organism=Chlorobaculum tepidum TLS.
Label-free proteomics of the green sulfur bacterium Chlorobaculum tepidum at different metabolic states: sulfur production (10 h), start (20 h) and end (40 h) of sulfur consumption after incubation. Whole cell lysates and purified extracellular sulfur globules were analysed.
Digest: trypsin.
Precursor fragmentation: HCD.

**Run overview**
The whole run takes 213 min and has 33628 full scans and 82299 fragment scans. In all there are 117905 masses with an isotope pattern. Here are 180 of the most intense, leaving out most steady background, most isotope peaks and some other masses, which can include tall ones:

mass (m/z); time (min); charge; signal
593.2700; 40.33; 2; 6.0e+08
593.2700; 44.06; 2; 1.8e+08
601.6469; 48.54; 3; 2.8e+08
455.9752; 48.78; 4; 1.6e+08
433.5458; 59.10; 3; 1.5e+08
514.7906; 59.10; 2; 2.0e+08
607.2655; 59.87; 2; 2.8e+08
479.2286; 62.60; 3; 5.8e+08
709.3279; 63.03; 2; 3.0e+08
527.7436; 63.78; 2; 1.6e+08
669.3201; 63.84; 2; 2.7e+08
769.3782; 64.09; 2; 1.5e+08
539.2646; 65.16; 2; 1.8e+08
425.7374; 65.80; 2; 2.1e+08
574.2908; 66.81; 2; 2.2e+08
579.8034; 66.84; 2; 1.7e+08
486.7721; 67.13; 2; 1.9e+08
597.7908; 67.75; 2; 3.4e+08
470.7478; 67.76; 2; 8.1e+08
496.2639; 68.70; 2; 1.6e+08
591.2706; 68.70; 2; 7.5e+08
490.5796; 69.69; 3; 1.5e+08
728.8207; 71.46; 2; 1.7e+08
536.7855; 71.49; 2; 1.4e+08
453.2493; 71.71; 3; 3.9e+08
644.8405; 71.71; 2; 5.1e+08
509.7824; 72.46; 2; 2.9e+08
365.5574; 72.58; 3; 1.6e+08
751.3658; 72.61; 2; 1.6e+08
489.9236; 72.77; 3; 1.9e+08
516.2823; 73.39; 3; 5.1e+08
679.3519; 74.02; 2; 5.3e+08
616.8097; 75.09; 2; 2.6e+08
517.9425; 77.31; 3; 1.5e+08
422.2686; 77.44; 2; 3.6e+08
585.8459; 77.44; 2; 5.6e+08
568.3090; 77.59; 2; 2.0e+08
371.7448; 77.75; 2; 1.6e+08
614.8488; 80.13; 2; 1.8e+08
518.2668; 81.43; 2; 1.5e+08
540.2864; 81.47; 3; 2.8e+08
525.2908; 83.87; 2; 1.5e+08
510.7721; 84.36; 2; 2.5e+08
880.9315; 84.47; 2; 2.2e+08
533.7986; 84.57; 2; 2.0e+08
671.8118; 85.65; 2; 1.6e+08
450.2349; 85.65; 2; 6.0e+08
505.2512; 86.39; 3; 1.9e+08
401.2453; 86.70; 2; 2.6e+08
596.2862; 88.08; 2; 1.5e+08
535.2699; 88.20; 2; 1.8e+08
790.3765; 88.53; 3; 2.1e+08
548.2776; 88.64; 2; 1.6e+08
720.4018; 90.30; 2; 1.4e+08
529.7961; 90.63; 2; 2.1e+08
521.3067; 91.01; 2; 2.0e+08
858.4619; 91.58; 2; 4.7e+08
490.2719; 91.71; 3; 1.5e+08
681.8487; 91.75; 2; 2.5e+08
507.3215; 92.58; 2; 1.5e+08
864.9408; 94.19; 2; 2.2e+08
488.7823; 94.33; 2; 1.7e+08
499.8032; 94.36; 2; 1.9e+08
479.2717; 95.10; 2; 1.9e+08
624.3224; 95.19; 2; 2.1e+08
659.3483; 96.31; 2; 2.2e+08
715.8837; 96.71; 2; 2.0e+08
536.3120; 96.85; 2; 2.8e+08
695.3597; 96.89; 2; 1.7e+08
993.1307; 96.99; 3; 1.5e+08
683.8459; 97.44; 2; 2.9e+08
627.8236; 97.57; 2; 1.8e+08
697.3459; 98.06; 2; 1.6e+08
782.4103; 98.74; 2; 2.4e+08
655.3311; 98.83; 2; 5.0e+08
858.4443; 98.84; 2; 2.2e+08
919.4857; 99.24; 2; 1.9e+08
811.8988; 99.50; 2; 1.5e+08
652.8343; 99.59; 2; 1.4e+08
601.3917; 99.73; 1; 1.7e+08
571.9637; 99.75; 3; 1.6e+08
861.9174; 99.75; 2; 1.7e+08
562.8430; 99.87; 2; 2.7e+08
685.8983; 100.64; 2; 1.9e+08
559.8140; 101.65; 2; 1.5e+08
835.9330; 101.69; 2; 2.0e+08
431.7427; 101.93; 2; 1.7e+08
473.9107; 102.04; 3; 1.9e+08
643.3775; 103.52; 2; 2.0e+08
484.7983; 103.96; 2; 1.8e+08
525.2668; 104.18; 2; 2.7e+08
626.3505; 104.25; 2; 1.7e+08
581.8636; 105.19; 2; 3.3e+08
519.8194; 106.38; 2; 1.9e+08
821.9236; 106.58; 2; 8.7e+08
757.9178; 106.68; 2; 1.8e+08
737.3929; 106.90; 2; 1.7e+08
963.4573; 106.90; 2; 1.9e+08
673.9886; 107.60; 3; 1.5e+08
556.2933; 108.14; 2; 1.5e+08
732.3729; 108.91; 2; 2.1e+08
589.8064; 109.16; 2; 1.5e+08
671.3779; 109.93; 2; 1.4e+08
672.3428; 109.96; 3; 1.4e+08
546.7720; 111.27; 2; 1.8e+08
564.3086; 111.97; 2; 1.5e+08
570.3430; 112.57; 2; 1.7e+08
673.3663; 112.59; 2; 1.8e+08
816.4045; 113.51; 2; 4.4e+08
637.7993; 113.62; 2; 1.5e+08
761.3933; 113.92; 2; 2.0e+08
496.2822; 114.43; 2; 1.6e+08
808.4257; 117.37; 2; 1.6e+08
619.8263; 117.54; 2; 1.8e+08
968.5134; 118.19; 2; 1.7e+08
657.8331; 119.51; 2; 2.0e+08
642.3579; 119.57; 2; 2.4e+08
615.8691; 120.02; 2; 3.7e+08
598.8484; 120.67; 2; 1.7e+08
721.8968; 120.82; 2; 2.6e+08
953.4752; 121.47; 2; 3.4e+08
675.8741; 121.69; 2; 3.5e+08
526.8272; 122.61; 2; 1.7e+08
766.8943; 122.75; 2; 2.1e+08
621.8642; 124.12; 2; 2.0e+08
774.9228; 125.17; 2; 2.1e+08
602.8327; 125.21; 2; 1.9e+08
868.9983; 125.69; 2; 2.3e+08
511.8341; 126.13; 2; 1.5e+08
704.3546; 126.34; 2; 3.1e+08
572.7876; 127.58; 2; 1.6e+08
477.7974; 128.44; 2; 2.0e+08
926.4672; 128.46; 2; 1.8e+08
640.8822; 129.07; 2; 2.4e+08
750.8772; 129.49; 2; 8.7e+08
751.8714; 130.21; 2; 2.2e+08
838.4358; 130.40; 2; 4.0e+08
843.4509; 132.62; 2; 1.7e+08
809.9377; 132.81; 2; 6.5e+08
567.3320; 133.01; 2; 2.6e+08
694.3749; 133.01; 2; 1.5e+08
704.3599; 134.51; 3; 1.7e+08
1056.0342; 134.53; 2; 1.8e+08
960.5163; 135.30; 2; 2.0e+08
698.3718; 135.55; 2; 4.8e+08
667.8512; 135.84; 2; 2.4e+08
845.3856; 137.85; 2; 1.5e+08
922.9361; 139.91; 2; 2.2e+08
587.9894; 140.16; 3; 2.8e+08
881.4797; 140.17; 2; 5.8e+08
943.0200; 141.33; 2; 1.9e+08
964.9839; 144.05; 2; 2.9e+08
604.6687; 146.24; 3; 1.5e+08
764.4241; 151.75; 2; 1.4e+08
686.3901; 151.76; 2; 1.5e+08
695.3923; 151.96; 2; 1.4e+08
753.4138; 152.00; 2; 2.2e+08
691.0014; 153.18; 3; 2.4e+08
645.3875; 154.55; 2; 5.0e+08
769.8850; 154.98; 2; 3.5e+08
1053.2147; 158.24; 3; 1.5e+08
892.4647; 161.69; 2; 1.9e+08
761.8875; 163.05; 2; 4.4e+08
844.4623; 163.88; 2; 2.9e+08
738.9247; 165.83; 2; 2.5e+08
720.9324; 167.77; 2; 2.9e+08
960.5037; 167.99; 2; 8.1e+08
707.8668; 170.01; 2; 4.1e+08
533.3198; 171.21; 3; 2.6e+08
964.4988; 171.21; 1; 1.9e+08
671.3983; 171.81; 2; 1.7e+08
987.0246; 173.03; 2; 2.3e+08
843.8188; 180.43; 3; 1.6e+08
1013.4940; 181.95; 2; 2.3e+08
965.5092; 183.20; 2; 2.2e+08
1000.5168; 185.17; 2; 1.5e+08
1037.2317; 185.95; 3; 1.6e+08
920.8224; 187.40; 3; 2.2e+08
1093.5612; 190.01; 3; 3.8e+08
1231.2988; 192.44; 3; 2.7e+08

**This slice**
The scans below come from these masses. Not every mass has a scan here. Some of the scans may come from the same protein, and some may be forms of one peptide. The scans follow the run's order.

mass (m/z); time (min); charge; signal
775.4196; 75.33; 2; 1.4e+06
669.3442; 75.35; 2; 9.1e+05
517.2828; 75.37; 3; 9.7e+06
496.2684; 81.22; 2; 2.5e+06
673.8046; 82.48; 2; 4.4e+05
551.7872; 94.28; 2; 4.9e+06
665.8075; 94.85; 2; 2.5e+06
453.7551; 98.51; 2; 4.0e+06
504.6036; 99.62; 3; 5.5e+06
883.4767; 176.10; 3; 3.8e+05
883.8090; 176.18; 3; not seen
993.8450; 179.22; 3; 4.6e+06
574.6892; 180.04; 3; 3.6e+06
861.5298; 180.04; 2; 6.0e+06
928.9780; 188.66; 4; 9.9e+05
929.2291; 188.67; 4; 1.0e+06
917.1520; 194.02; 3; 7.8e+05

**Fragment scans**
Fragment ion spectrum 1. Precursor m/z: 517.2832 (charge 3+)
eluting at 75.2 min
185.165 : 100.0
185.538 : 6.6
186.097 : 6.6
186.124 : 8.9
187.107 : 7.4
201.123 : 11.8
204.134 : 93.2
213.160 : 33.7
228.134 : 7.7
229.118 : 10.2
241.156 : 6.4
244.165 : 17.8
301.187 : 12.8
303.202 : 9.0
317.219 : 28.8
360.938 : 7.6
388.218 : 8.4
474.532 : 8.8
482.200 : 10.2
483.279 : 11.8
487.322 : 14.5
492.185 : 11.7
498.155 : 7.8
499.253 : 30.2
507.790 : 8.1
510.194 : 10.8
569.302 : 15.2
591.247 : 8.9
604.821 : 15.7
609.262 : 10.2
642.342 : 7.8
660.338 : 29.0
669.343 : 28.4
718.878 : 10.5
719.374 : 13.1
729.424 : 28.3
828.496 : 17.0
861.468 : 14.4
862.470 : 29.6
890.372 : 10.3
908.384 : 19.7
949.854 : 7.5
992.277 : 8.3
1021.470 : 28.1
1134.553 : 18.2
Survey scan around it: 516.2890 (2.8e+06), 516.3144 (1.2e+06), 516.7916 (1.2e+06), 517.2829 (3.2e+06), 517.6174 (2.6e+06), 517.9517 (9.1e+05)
Proposed sequence: IVEAGDHVNQGLIGK
ID confidence: almost certain
Peak labels:
204.134	y2
317.219	y3
487.322	y5
244.165	y5++
729.424	y7
828.496	y8
483.279	y9++
569.302	y11++
604.821	y12++
669.343	y13++
718.878	y14++
213.160	b2
186.124	y2-H2O
187.107	y2-NH3
660.338	y13-H2O++
185.165	a2
201.123	internal VE-CO
229.118	internal VE
719.374	y14++ iso1

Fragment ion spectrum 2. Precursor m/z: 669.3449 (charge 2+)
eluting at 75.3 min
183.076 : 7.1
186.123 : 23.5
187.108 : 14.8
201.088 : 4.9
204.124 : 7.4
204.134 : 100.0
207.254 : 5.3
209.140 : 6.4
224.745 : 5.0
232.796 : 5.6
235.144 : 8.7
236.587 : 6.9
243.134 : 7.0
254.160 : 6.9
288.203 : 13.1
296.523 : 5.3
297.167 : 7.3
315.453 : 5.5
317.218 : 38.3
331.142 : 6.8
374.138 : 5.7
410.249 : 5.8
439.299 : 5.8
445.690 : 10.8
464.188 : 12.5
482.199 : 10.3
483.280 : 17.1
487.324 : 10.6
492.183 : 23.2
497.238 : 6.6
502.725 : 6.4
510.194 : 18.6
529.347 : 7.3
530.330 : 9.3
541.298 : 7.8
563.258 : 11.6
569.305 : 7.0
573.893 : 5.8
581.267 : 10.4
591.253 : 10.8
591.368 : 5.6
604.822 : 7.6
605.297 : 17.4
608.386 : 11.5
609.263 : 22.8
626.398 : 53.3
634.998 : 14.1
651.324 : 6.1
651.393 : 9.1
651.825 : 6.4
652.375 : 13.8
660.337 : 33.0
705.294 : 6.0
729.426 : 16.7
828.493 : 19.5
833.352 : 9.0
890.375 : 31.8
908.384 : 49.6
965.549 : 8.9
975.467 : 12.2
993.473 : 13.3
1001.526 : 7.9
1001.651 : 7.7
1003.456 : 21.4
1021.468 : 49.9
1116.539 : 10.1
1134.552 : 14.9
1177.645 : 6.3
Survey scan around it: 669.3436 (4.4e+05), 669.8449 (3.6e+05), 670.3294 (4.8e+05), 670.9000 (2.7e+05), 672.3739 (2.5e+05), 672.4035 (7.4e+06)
Against scan 1, this peptide measures about 212.15 Da lighter. The two peak together, so the shorter may have broken off the longer in the ion source. The peaks in common include scan 1's y2, y3, y5, y7, y8, y9++, y11++ and y12++.
Proposed sequence: EAGDHVNQGLIGK
ID confidence: almost certain
Peak labels:
204.134	y2
317.218	y3
487.324	y5
729.426	y7
828.493	y8
965.549	y9
483.280	y9++
569.305	y11++
604.822	y12++
201.088	b2
510.194	b5
609.263	b6
908.384	b9
1021.468	b10
1134.552	b11
186.123	y2-H2O
187.108	y2-NH3
183.076	b2-H2O
492.183	b5-H2O
591.253	b6-H2O
705.294	b7-H2O
833.352	b8-H2O
890.375	b9-H2O
445.690	b9-H2O++
1003.456	b10-H2O
502.725	b10-NH3++
1116.539	b11-H2O
482.199	a5
581.267	a6
993.473	a10
660.337	precursor-H2O++

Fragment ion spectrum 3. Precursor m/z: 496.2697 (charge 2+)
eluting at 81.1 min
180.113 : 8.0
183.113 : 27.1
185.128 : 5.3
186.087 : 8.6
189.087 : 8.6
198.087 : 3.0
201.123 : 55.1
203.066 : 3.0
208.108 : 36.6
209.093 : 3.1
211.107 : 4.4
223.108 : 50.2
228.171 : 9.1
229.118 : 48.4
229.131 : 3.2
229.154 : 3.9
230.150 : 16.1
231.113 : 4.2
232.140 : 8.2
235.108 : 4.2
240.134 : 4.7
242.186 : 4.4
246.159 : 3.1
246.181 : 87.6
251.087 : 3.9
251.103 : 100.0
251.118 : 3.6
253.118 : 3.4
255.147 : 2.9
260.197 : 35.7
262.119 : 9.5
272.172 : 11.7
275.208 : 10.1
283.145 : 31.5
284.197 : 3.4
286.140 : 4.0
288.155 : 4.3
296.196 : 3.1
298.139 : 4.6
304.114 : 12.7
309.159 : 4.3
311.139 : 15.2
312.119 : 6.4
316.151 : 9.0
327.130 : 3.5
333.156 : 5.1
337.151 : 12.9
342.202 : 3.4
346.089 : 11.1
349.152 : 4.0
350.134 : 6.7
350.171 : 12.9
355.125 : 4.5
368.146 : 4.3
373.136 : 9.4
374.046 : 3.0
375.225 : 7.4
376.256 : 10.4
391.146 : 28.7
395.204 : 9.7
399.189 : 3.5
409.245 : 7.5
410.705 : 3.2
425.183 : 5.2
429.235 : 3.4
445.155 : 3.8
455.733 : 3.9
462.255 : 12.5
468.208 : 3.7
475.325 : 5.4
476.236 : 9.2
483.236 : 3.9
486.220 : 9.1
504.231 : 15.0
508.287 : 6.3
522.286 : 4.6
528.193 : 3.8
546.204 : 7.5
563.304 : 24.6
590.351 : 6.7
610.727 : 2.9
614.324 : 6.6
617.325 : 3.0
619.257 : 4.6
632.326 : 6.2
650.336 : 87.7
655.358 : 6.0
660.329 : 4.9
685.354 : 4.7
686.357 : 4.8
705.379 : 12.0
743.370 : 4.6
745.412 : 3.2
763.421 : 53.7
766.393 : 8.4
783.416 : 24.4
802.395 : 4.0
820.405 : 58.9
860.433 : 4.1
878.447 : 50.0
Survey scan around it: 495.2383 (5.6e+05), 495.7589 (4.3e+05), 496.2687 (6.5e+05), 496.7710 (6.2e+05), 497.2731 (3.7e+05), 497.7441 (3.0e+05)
Proposed sequence: LDISTSDIK
ID confidence: almost certain
Peak labels:
260.197	y2
375.225	y3
462.255	y4
563.304	y5
650.336	y6
763.421	y7
878.447	y8
229.118	b2
342.202	b3
429.235	b4
242.186	y2-H2O
632.326	y6-H2O
745.412	y7-H2O
860.433	y8-H2O
211.107	b2-H2O
201.123	a2
298.139	internal DIS-H2O
304.114	internal TSD
316.151	internal DIS
391.146	internal STSD

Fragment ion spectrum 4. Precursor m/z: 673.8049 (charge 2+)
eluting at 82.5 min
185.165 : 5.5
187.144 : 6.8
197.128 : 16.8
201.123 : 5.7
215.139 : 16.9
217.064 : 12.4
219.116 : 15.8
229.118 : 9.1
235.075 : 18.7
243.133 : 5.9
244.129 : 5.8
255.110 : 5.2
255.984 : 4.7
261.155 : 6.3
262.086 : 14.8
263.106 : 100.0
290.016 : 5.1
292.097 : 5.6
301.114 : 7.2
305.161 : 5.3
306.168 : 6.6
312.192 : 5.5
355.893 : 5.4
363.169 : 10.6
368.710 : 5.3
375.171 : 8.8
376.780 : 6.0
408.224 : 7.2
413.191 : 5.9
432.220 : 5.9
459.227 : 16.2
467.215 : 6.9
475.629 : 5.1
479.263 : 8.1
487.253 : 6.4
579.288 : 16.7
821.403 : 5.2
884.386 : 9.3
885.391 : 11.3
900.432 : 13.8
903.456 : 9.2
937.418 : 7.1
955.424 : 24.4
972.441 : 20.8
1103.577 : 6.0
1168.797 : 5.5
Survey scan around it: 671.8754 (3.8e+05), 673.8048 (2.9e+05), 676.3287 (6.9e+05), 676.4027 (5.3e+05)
Proposed sequence: M(ox)NIDYSQAFNK
ID confidence: almost certain
Peak labels:
261.155	y2
408.224	y3
479.263	y4
972.441	y8
262.086	b2
375.171	b3
244.129	y2-NH3
955.424	y8-NH3

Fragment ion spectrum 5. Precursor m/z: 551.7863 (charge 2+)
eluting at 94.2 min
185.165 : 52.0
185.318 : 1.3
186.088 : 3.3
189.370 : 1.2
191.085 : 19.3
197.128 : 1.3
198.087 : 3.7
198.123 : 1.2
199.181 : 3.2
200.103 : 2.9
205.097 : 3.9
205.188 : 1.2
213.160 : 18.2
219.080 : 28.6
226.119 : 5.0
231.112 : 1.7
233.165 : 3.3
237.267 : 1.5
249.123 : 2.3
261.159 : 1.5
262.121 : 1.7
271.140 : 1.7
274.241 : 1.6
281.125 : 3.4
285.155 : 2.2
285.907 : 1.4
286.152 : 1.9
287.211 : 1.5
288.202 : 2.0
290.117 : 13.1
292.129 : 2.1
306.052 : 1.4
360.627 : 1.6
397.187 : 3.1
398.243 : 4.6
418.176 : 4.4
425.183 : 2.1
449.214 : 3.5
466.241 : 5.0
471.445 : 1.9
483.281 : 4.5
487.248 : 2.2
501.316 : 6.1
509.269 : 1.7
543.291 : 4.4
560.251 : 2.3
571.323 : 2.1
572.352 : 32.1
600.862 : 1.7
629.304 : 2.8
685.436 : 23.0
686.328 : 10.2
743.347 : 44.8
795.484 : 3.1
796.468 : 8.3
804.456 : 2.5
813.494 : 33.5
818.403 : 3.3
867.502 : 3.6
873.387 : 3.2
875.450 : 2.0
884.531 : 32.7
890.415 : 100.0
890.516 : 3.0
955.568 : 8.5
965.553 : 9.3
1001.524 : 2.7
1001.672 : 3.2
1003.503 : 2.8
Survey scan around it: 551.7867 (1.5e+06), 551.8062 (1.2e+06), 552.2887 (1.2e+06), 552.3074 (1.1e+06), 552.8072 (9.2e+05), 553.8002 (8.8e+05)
Proposed sequence: VIFGGYYQR
ID confidence: almost certain
Peak labels:
466.241	y3
629.304	y4
686.328	y5
743.347	y6
890.415	y7
1003.503	y8
213.160	b2
286.152	y2-NH3
449.214	y3-NH3
873.387	y7-NH3
185.165	a2
205.097	internal FG
233.165	internal IF-CO
261.159	internal IF
262.121	internal FGG
292.129	internal YQ
425.183	internal FGGY
Further peaks fit a co-eluting peptide: M(ox)AAQIANVLR [z=2] - b2 219.080, y2 288.202, b3 290.117, b4 418.176, y4 501.316, y5 572.352, y6 685.436, y7 813.494, y8 884.531, y9 955.568

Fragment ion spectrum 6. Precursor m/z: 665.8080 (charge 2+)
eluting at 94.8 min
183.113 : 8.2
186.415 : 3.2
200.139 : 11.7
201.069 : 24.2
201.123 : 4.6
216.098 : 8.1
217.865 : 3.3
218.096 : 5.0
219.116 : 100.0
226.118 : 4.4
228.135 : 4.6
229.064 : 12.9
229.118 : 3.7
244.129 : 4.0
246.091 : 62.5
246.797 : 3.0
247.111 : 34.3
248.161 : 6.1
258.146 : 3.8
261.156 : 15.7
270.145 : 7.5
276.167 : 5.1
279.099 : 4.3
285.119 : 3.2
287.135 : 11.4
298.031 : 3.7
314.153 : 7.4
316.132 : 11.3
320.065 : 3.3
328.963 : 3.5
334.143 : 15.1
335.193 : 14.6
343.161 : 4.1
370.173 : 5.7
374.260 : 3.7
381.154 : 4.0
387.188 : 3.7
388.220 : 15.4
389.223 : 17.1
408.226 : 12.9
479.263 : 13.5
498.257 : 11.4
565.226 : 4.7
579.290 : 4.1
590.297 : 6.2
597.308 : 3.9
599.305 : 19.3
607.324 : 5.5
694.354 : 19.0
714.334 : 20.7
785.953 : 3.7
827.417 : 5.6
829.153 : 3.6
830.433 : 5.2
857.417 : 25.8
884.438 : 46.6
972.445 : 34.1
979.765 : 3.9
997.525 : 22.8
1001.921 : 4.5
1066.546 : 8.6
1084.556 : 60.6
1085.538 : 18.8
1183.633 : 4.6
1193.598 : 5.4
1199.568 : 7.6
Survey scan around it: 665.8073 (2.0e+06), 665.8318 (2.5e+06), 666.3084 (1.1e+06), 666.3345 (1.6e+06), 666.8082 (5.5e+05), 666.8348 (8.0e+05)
Relative to scan 4, the neutral mass is about 15.99 Da lighter. Recurring here: that scan's y2, y3, y4 and y8. Moved by the same mass: that scan's b2 to 246.091.
Proposed sequence: MNIDYSQAFNK
ID confidence: almost certain
Peak labels:
261.156	y2
408.226	y3
479.263	y4
607.324	y5
694.354	y6
857.417	y7
972.445	y8
1085.538	y9
1199.568	y10
246.091	b2
244.129	y2-NH3
590.297	y5-NH3
229.064	b2-NH3
218.096	a2
287.135	internal SQA
343.161	internal NID
Further peaks fit a co-eluting peptide: M(ox)VSLGIDTYSTK [z=2] - b2 247.111, y2 248.161, b3 334.143, y3 335.193, y4 498.257, y5 599.305, y6 714.334, y7 827.417, y8 884.438, y9 997.525, y10 1084.556

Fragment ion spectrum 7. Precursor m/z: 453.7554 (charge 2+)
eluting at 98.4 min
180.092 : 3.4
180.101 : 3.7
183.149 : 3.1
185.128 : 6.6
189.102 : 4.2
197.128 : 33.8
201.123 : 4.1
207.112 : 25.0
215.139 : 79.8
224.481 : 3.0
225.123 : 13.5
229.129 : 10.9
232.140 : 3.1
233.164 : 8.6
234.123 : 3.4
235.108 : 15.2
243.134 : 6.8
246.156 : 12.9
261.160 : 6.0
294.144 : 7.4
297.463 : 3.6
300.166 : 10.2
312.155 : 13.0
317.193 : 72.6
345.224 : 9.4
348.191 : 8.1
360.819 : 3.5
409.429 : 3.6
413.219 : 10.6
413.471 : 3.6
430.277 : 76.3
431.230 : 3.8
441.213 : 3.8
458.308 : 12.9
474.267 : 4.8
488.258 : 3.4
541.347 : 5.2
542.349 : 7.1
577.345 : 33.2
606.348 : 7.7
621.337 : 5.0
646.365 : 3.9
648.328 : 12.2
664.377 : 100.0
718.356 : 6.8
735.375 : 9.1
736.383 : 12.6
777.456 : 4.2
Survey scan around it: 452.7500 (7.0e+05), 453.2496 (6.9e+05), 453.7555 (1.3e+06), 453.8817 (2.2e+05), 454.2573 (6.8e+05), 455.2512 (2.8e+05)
Proposed sequence: ELSFIAAR
ID confidence: almost certain
Peak labels:
246.156	y2
317.193	y3
430.277	y4
577.345	y5
664.377	y6
777.456	y7
243.134	b2
229.129	y2-NH3
300.166	y3-NH3
646.365	y6-H2O
225.123	b2-H2O
312.155	b3-H2O
215.139	a2
185.128	internal IA
201.123	internal LS
207.112	internal SF-CO
233.164	internal FI-CO
235.108	internal SF
261.160	internal FI
348.191	internal LSF
Further peaks fit a co-eluting peptide: GINFEGLR [z=2] - y3 345.224, y4 474.267, y5 621.337, y6 735.375

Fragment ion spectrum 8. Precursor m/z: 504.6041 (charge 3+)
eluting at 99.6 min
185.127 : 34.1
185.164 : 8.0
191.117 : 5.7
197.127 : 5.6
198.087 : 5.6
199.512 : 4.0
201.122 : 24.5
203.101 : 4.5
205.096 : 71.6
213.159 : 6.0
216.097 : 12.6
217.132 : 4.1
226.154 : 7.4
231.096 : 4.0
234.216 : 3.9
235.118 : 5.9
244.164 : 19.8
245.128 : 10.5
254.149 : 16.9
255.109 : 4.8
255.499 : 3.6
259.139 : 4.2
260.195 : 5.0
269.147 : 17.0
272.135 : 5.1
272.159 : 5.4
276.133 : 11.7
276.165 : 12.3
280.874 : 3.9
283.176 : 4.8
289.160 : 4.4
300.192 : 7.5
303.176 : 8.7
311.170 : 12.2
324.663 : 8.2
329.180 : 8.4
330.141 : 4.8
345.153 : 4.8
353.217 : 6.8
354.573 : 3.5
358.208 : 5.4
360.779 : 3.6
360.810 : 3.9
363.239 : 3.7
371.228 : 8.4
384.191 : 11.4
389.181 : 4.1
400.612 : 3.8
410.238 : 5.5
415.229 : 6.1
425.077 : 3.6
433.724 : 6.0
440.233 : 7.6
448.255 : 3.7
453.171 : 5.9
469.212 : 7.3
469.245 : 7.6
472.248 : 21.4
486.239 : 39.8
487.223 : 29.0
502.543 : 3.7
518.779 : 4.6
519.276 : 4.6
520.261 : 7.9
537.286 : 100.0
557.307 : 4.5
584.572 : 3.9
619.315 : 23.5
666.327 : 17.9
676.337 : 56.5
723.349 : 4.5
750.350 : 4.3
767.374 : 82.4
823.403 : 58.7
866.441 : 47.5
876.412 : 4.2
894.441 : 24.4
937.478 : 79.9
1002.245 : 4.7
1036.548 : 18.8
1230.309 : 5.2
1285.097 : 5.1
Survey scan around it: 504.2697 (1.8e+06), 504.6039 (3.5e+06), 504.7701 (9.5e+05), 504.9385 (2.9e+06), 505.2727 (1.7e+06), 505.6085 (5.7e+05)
Proposed sequence: FGASLVAVTEPHQR
ID confidence: almost certain
Peak labels:
303.176	y2
440.233	y3
537.286	y4
269.147	y4++
666.327	y5
767.374	y6
384.191	y6++
866.441	y7
433.724	y7++
937.478	y8
469.245	y8++
1036.548	y9
518.779	y9++
205.096	b2
276.133	b3
519.276	y4-H2O
520.261	y4-NH3
324.663	y5-H2O++
750.350	y6-NH3
345.153	b4-H2O
557.307	b6-H2O
185.164	internal LV-CO
198.087	internal GAS-H2O
201.122	internal SL
203.101	internal TE-CO
213.159	internal LV
216.097	internal GAS
231.096	internal TE
235.118	internal PH
254.149	internal ASL-H2O
272.159	internal ASL
300.192	internal SLV
329.180	internal GASL
371.228	internal ASLV
Further peaks fit a co-eluting peptide: IAFGFGGNPK [z=2] - b2 185.127, y2 244.164, y3 358.208, y4 415.229, y5 472.248, y6 619.315, y7 676.337, y8 823.403, y9 894.441

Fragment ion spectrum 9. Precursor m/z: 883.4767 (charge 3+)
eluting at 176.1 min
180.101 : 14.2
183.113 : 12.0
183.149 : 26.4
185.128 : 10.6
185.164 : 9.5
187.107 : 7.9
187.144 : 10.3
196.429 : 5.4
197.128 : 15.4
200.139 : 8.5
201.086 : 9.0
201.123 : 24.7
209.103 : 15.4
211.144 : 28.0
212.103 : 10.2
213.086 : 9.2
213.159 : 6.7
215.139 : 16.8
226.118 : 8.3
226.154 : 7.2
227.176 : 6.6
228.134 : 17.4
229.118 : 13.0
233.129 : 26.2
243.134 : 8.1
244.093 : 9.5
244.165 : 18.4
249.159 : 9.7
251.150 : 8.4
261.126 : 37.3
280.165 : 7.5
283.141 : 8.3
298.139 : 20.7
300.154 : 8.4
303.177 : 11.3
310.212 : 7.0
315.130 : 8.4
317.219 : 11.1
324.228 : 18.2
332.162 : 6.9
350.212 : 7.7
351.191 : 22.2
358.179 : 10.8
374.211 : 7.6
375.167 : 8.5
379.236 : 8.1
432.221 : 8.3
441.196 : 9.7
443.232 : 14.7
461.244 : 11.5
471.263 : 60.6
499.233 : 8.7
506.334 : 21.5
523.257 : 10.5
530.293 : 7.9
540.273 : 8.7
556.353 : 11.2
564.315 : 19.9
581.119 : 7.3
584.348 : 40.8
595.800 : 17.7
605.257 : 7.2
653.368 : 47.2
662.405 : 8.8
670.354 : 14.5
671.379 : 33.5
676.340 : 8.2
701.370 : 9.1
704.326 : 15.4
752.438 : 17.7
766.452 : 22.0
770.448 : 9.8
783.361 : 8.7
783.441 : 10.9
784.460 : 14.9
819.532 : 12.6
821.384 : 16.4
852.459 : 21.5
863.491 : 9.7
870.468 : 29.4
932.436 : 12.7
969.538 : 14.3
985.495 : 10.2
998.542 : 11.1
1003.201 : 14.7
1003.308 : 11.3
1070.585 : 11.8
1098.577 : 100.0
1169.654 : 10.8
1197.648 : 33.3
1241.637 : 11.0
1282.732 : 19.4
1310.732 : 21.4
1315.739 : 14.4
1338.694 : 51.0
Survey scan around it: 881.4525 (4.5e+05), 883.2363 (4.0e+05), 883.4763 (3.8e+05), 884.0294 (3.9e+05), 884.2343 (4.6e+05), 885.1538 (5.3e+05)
Proposed sequence: LADRVDLSVEVLPYNTEVIDFIK
ID confidence: almost certain
Peak labels:
863.491	y7
1241.637	y10
1338.694	y11
185.128	b2
300.154	b3
670.354	b6
783.441	b7
870.468	b8
969.538	b9
1098.577	b10
1197.648	b11
1310.732	b12
852.459	b8-H2O
1070.585	a10
1169.654	a11
1282.732	a12
310.212	internal VLP
375.167	internal PYN
605.257	internal PYNTE
704.326	internal PYNTEV

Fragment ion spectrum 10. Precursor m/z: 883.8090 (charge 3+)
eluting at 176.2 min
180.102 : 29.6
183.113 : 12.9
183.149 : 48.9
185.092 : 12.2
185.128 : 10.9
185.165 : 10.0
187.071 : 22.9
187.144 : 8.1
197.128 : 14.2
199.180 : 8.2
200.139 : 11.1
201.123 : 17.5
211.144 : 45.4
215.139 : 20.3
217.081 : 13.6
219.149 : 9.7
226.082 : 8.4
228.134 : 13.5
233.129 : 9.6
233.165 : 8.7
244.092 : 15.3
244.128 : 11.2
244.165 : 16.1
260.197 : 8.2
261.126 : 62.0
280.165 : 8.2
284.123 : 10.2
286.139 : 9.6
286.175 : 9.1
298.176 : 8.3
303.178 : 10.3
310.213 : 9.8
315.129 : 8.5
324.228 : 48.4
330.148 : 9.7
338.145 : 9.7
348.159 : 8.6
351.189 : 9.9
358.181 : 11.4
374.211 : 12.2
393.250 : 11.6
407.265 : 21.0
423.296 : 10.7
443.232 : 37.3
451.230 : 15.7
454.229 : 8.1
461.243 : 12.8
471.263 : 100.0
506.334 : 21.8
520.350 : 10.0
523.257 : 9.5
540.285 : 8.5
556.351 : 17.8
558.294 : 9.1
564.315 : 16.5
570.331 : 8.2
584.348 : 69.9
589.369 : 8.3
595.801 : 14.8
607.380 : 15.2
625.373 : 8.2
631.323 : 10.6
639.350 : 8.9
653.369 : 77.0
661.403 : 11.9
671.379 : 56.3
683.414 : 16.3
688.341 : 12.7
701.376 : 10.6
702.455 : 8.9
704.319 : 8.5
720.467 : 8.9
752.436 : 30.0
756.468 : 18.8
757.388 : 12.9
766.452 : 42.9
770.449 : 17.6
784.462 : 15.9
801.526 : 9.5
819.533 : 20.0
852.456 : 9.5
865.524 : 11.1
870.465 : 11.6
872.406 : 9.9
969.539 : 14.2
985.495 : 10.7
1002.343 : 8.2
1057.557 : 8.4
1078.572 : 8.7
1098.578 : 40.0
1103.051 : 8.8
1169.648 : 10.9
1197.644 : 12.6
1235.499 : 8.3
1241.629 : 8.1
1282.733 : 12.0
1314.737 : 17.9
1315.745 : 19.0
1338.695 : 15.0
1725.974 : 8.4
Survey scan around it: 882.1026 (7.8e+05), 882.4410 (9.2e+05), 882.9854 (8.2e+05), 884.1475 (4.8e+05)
Proposed sequence: LADRVDLSVEVLPYNTEVIDFIK with an M+1 precursor
ID confidence: highly likely
Peak labels:
260.197	y2
407.265	y3
1078.572	y9
1241.629	y10
1338.695	y11
185.128	b2
870.465	b8
969.539	b9
1098.578	b10
1197.644	b11
852.456	b8-H2O
1169.648	a11

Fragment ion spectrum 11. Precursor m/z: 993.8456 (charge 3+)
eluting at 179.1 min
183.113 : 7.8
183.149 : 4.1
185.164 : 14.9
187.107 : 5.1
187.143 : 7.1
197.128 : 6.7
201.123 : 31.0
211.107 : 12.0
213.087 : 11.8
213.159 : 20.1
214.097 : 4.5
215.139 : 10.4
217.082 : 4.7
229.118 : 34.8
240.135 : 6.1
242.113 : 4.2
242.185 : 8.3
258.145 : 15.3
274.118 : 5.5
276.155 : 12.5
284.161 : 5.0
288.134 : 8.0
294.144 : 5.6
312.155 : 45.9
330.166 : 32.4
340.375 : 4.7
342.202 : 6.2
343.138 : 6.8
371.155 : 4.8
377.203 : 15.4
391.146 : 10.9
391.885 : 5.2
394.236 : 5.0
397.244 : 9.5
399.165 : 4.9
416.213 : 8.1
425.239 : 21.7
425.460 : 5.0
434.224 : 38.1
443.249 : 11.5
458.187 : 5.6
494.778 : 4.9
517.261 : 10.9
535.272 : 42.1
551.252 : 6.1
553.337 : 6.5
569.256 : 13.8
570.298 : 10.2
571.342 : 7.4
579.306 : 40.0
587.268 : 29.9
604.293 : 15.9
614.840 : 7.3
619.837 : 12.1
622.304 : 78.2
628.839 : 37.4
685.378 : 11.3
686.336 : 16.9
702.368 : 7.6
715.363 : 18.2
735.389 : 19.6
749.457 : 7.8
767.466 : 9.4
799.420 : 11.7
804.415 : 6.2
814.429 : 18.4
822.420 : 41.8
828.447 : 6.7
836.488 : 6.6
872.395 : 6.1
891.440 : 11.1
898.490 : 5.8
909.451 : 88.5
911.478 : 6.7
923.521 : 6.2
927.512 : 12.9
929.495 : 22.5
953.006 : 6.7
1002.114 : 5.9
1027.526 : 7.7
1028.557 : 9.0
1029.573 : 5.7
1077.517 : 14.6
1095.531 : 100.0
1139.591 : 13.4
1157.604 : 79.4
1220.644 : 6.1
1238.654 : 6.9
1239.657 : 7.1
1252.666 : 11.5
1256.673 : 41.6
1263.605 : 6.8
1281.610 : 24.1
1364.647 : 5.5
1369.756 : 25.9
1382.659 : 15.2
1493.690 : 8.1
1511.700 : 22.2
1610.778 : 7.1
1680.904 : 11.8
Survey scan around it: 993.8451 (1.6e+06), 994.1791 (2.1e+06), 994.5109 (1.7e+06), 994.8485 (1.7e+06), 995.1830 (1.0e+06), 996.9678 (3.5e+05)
Proposed sequence: EVTLKPVSSTDVLVETWWSSISTGTEK
ID confidence: almost certain
Peak labels:
276.155	y2
377.203	y3
434.224	y4
535.272	y5
622.304	y6
735.389	y7
822.420	y8
909.451	y9
1095.531	y10
1281.610	y11
1382.659	y12
1511.700	y13
1610.778	y14
229.118	b2
330.166	b3
443.249	b4
571.342	b5
767.466	b7
1157.604	b11
579.306	b11++
1256.673	b12
628.839	b12++
1369.756	b13
685.378	b13++
258.145	y2-H2O
416.213	y4-H2O
517.261	y5-H2O
604.293	y6-H2O
804.415	y8-H2O
891.440	y9-H2O
1077.517	y10-H2O
1263.605	y11-H2O
1364.647	y12-H2O
1493.690	y13-H2O
211.107	b2-H2O
312.155	b3-H2O
425.239	b4-H2O
553.337	b5-H2O
749.457	b7-H2O
836.488	b8-H2O
923.521	b9-H2O
1139.591	b11-H2O
570.298	b11-H2O++
1238.654	b12-H2O
1239.657	b12-NH3
619.837	b12-H2O++
1680.904	b16-H2O
1027.526	b18-NH3++
201.123	a2
185.164	internal VL-CO
187.107	internal VS
187.143	internal TL-CO
197.128	internal PV
213.159	internal VL
215.139	internal TL
217.082	internal TD
242.185	internal LK
274.118	internal WS
284.161	internal PVS
288.134	internal TW
342.202	internal LVE
391.146	internal SSTD
587.268	internal PVSSTD

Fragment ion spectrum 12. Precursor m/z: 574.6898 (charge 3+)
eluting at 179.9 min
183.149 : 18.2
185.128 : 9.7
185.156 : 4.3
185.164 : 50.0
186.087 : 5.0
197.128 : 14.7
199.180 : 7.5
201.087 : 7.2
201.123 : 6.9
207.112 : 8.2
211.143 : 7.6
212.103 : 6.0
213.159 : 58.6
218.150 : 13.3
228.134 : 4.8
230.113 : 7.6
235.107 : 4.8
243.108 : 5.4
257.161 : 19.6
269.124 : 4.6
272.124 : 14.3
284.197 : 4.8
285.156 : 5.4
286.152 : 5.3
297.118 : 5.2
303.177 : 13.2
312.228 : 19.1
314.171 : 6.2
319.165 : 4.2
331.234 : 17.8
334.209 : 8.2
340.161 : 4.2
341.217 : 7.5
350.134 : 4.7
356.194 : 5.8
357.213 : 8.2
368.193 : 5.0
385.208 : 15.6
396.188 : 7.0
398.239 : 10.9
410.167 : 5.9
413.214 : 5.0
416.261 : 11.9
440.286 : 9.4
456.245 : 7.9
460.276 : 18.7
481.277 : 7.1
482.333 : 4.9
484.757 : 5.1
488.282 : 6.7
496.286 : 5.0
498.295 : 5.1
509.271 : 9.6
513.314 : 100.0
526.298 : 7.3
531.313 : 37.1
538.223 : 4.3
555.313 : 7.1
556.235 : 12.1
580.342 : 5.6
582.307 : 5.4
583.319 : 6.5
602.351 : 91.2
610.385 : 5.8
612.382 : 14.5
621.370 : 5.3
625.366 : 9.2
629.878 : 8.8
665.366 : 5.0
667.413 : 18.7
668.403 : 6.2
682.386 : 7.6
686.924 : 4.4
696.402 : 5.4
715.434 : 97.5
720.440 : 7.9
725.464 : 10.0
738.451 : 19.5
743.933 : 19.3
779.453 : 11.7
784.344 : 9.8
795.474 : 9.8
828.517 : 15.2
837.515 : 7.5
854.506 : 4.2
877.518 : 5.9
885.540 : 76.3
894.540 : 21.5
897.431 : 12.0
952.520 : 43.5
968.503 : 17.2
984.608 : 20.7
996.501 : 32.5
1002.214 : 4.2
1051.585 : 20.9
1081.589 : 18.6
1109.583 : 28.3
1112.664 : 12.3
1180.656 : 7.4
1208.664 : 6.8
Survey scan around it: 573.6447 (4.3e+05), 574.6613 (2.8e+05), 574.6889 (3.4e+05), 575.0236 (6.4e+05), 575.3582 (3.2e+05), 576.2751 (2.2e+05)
Proposed sequence: VLVLGQGAVGILAAELAK
ID confidence: almost certain
Peak labels:
218.150	y2
331.234	y3
460.276	y4
531.313	y5
602.351	y6
715.434	y7
828.517	y8
885.540	y9
984.608	y10
1112.664	y12
213.159	b2
312.228	b3
482.333	b5
610.385	b6
667.413	b7
738.451	b8
837.515	b9
894.540	b10
201.123	y2-NH3
720.440	b8-H2O
877.518	b10-NH3
185.164	a2
185.128	internal LA
186.087	internal GQ
201.087	internal AE
228.134	internal GAV
243.108	internal GQG
272.124	internal AAE
284.197	internal GIL
285.156	internal GAVG
314.171	internal AEL
341.217	internal AVGI
356.194	internal LGQG
385.208	internal LAAE
398.239	internal VLGQ

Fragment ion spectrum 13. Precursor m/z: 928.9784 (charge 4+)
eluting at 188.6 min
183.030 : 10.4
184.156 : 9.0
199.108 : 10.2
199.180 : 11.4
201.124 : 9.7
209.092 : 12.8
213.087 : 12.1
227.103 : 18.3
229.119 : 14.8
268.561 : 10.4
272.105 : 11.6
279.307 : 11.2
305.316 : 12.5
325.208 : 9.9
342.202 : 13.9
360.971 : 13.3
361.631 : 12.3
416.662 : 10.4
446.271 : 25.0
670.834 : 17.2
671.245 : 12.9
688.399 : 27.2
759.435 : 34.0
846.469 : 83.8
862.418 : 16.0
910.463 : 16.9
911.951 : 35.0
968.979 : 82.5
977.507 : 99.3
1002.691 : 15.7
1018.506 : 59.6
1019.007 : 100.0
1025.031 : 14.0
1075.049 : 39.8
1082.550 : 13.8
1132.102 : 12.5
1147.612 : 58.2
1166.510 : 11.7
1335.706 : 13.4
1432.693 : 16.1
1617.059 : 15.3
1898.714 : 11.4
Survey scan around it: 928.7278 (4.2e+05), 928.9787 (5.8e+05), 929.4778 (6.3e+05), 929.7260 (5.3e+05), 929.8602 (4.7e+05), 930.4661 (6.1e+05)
Proposed sequence: VNPEKQDVSVALAGHEFDVLIDSTGIMSAIETGLR with an M+1 precursor
ID confidence: highly likely
Peak labels:
446.271	y4
688.399	y6
759.435	y7
846.469	y8
977.507	y9
1147.612	y11
910.463	b8
968.979	b18++
1018.506	b19++
1075.049	b20++
199.108	internal PE-CO
201.124	internal ID-CO
209.092	internal PE-H2O
227.103	internal PE
229.119	internal ID
342.202	internal LID
1019.007	b19++ iso1

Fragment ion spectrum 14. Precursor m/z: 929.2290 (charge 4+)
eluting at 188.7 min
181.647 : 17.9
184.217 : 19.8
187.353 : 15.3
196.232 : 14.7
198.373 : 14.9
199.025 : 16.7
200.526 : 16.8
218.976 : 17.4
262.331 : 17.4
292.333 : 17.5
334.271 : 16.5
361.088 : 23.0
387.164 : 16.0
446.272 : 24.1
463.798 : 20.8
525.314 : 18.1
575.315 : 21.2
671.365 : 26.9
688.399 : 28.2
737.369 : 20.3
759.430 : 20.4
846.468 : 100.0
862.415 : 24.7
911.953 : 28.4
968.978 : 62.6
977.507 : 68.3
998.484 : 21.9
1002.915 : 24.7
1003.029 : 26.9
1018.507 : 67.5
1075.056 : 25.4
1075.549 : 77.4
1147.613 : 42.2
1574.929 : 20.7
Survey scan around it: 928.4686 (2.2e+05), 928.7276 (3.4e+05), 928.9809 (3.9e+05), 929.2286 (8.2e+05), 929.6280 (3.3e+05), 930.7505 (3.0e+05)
Proposed sequence: VNPEKQDVSVALAGHEFDVLIDSTGIMSAIETGLR with an M+2 precursor
ID confidence: highly likely
Peak labels:
446.272	y4
575.315	y5
688.399	y6
759.430	y7
846.468	y8
977.507	y9
1147.613	y11
968.978	b18++
1018.507	b19++
1075.056	b20++
1075.549	b20++ iso1

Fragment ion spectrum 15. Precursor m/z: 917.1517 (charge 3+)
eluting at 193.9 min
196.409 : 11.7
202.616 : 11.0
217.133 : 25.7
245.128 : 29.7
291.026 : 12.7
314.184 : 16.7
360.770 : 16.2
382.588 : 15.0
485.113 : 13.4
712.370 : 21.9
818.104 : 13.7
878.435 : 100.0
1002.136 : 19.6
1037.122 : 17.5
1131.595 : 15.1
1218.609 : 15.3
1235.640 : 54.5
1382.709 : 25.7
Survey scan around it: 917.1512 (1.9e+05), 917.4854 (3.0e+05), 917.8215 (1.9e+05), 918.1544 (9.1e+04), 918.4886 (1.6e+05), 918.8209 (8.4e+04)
Proposed sequence: M(ox)ALNGLIPSPPFIFPFIPGYETVGR
ID confidence: about even
Peak labels:
878.435	y8
1235.640	y11
1382.709	y12
314.184	y3-NH3
1218.609	y11-NH3
712.370	b7-NH3
217.133	internal PF-CO
245.128	internal PF

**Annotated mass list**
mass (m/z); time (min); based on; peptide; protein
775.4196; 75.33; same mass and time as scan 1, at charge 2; IVEAGDHVNQGLIGK; bchC
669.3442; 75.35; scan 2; EAGDHVNQGLIGK; bchC
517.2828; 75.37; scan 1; IVEAGDHVNQGLIGK; bchC
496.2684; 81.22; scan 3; LDISTSDIK; bchC
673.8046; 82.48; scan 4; M(ox)NIDYSQAFNK; bchC
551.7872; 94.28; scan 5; VIFGGYYQR; bchC
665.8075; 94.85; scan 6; MNIDYSQAFNK; bchC
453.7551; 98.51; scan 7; ELSFIAAR; bchC
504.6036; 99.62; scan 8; FGASLVAVTEPHQR; bchC
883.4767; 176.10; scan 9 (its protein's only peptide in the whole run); LADRVDLSVEVLPYNTEVIDFIK; NoeC protein (Q8KFZ8) (rests on one peptide)
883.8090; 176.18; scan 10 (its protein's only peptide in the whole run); LADRVDLSVEVLPYNTEVIDFIK with an M+1 precursor; NoeC protein (Q8KFZ8) (rests on one peptide)
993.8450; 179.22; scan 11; EVTLKPVSSTDVLVETWWSSISTGTEK; bchC
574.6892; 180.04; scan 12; VLVLGQGAVGILAAELAK; bchC
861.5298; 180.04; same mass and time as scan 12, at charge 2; VLVLGQGAVGILAAELAK; bchC
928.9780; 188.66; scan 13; VNPEKQDVSVALAGHEFDVLIDSTGIMSAIETGLR with an M+1 precursor; bchC
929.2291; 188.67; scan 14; VNPEKQDVSVALAGHEFDVLIDSTGIMSAIETGLR with an M+2 precursor; bchC
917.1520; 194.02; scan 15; M(ox)ALNGLIPSPPFIFPFIPGYETVGR (uncertain); bchC, if the peptide is right

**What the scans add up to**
- Scans 1, 2, 3, 4, 5, 6, 7, 8, 11, 12, 13 and 14: 10 peptides of 2-desacetyl-2-hydroxyethyl bacteriochlorophyllide A dehydrogenase (bchC, Q8KCJ7). These scans cover residues 21-47, 73-87, 153-170, 172-185, 187-230 and 238-265 of its 337 residues. Scan 15 may belong here too.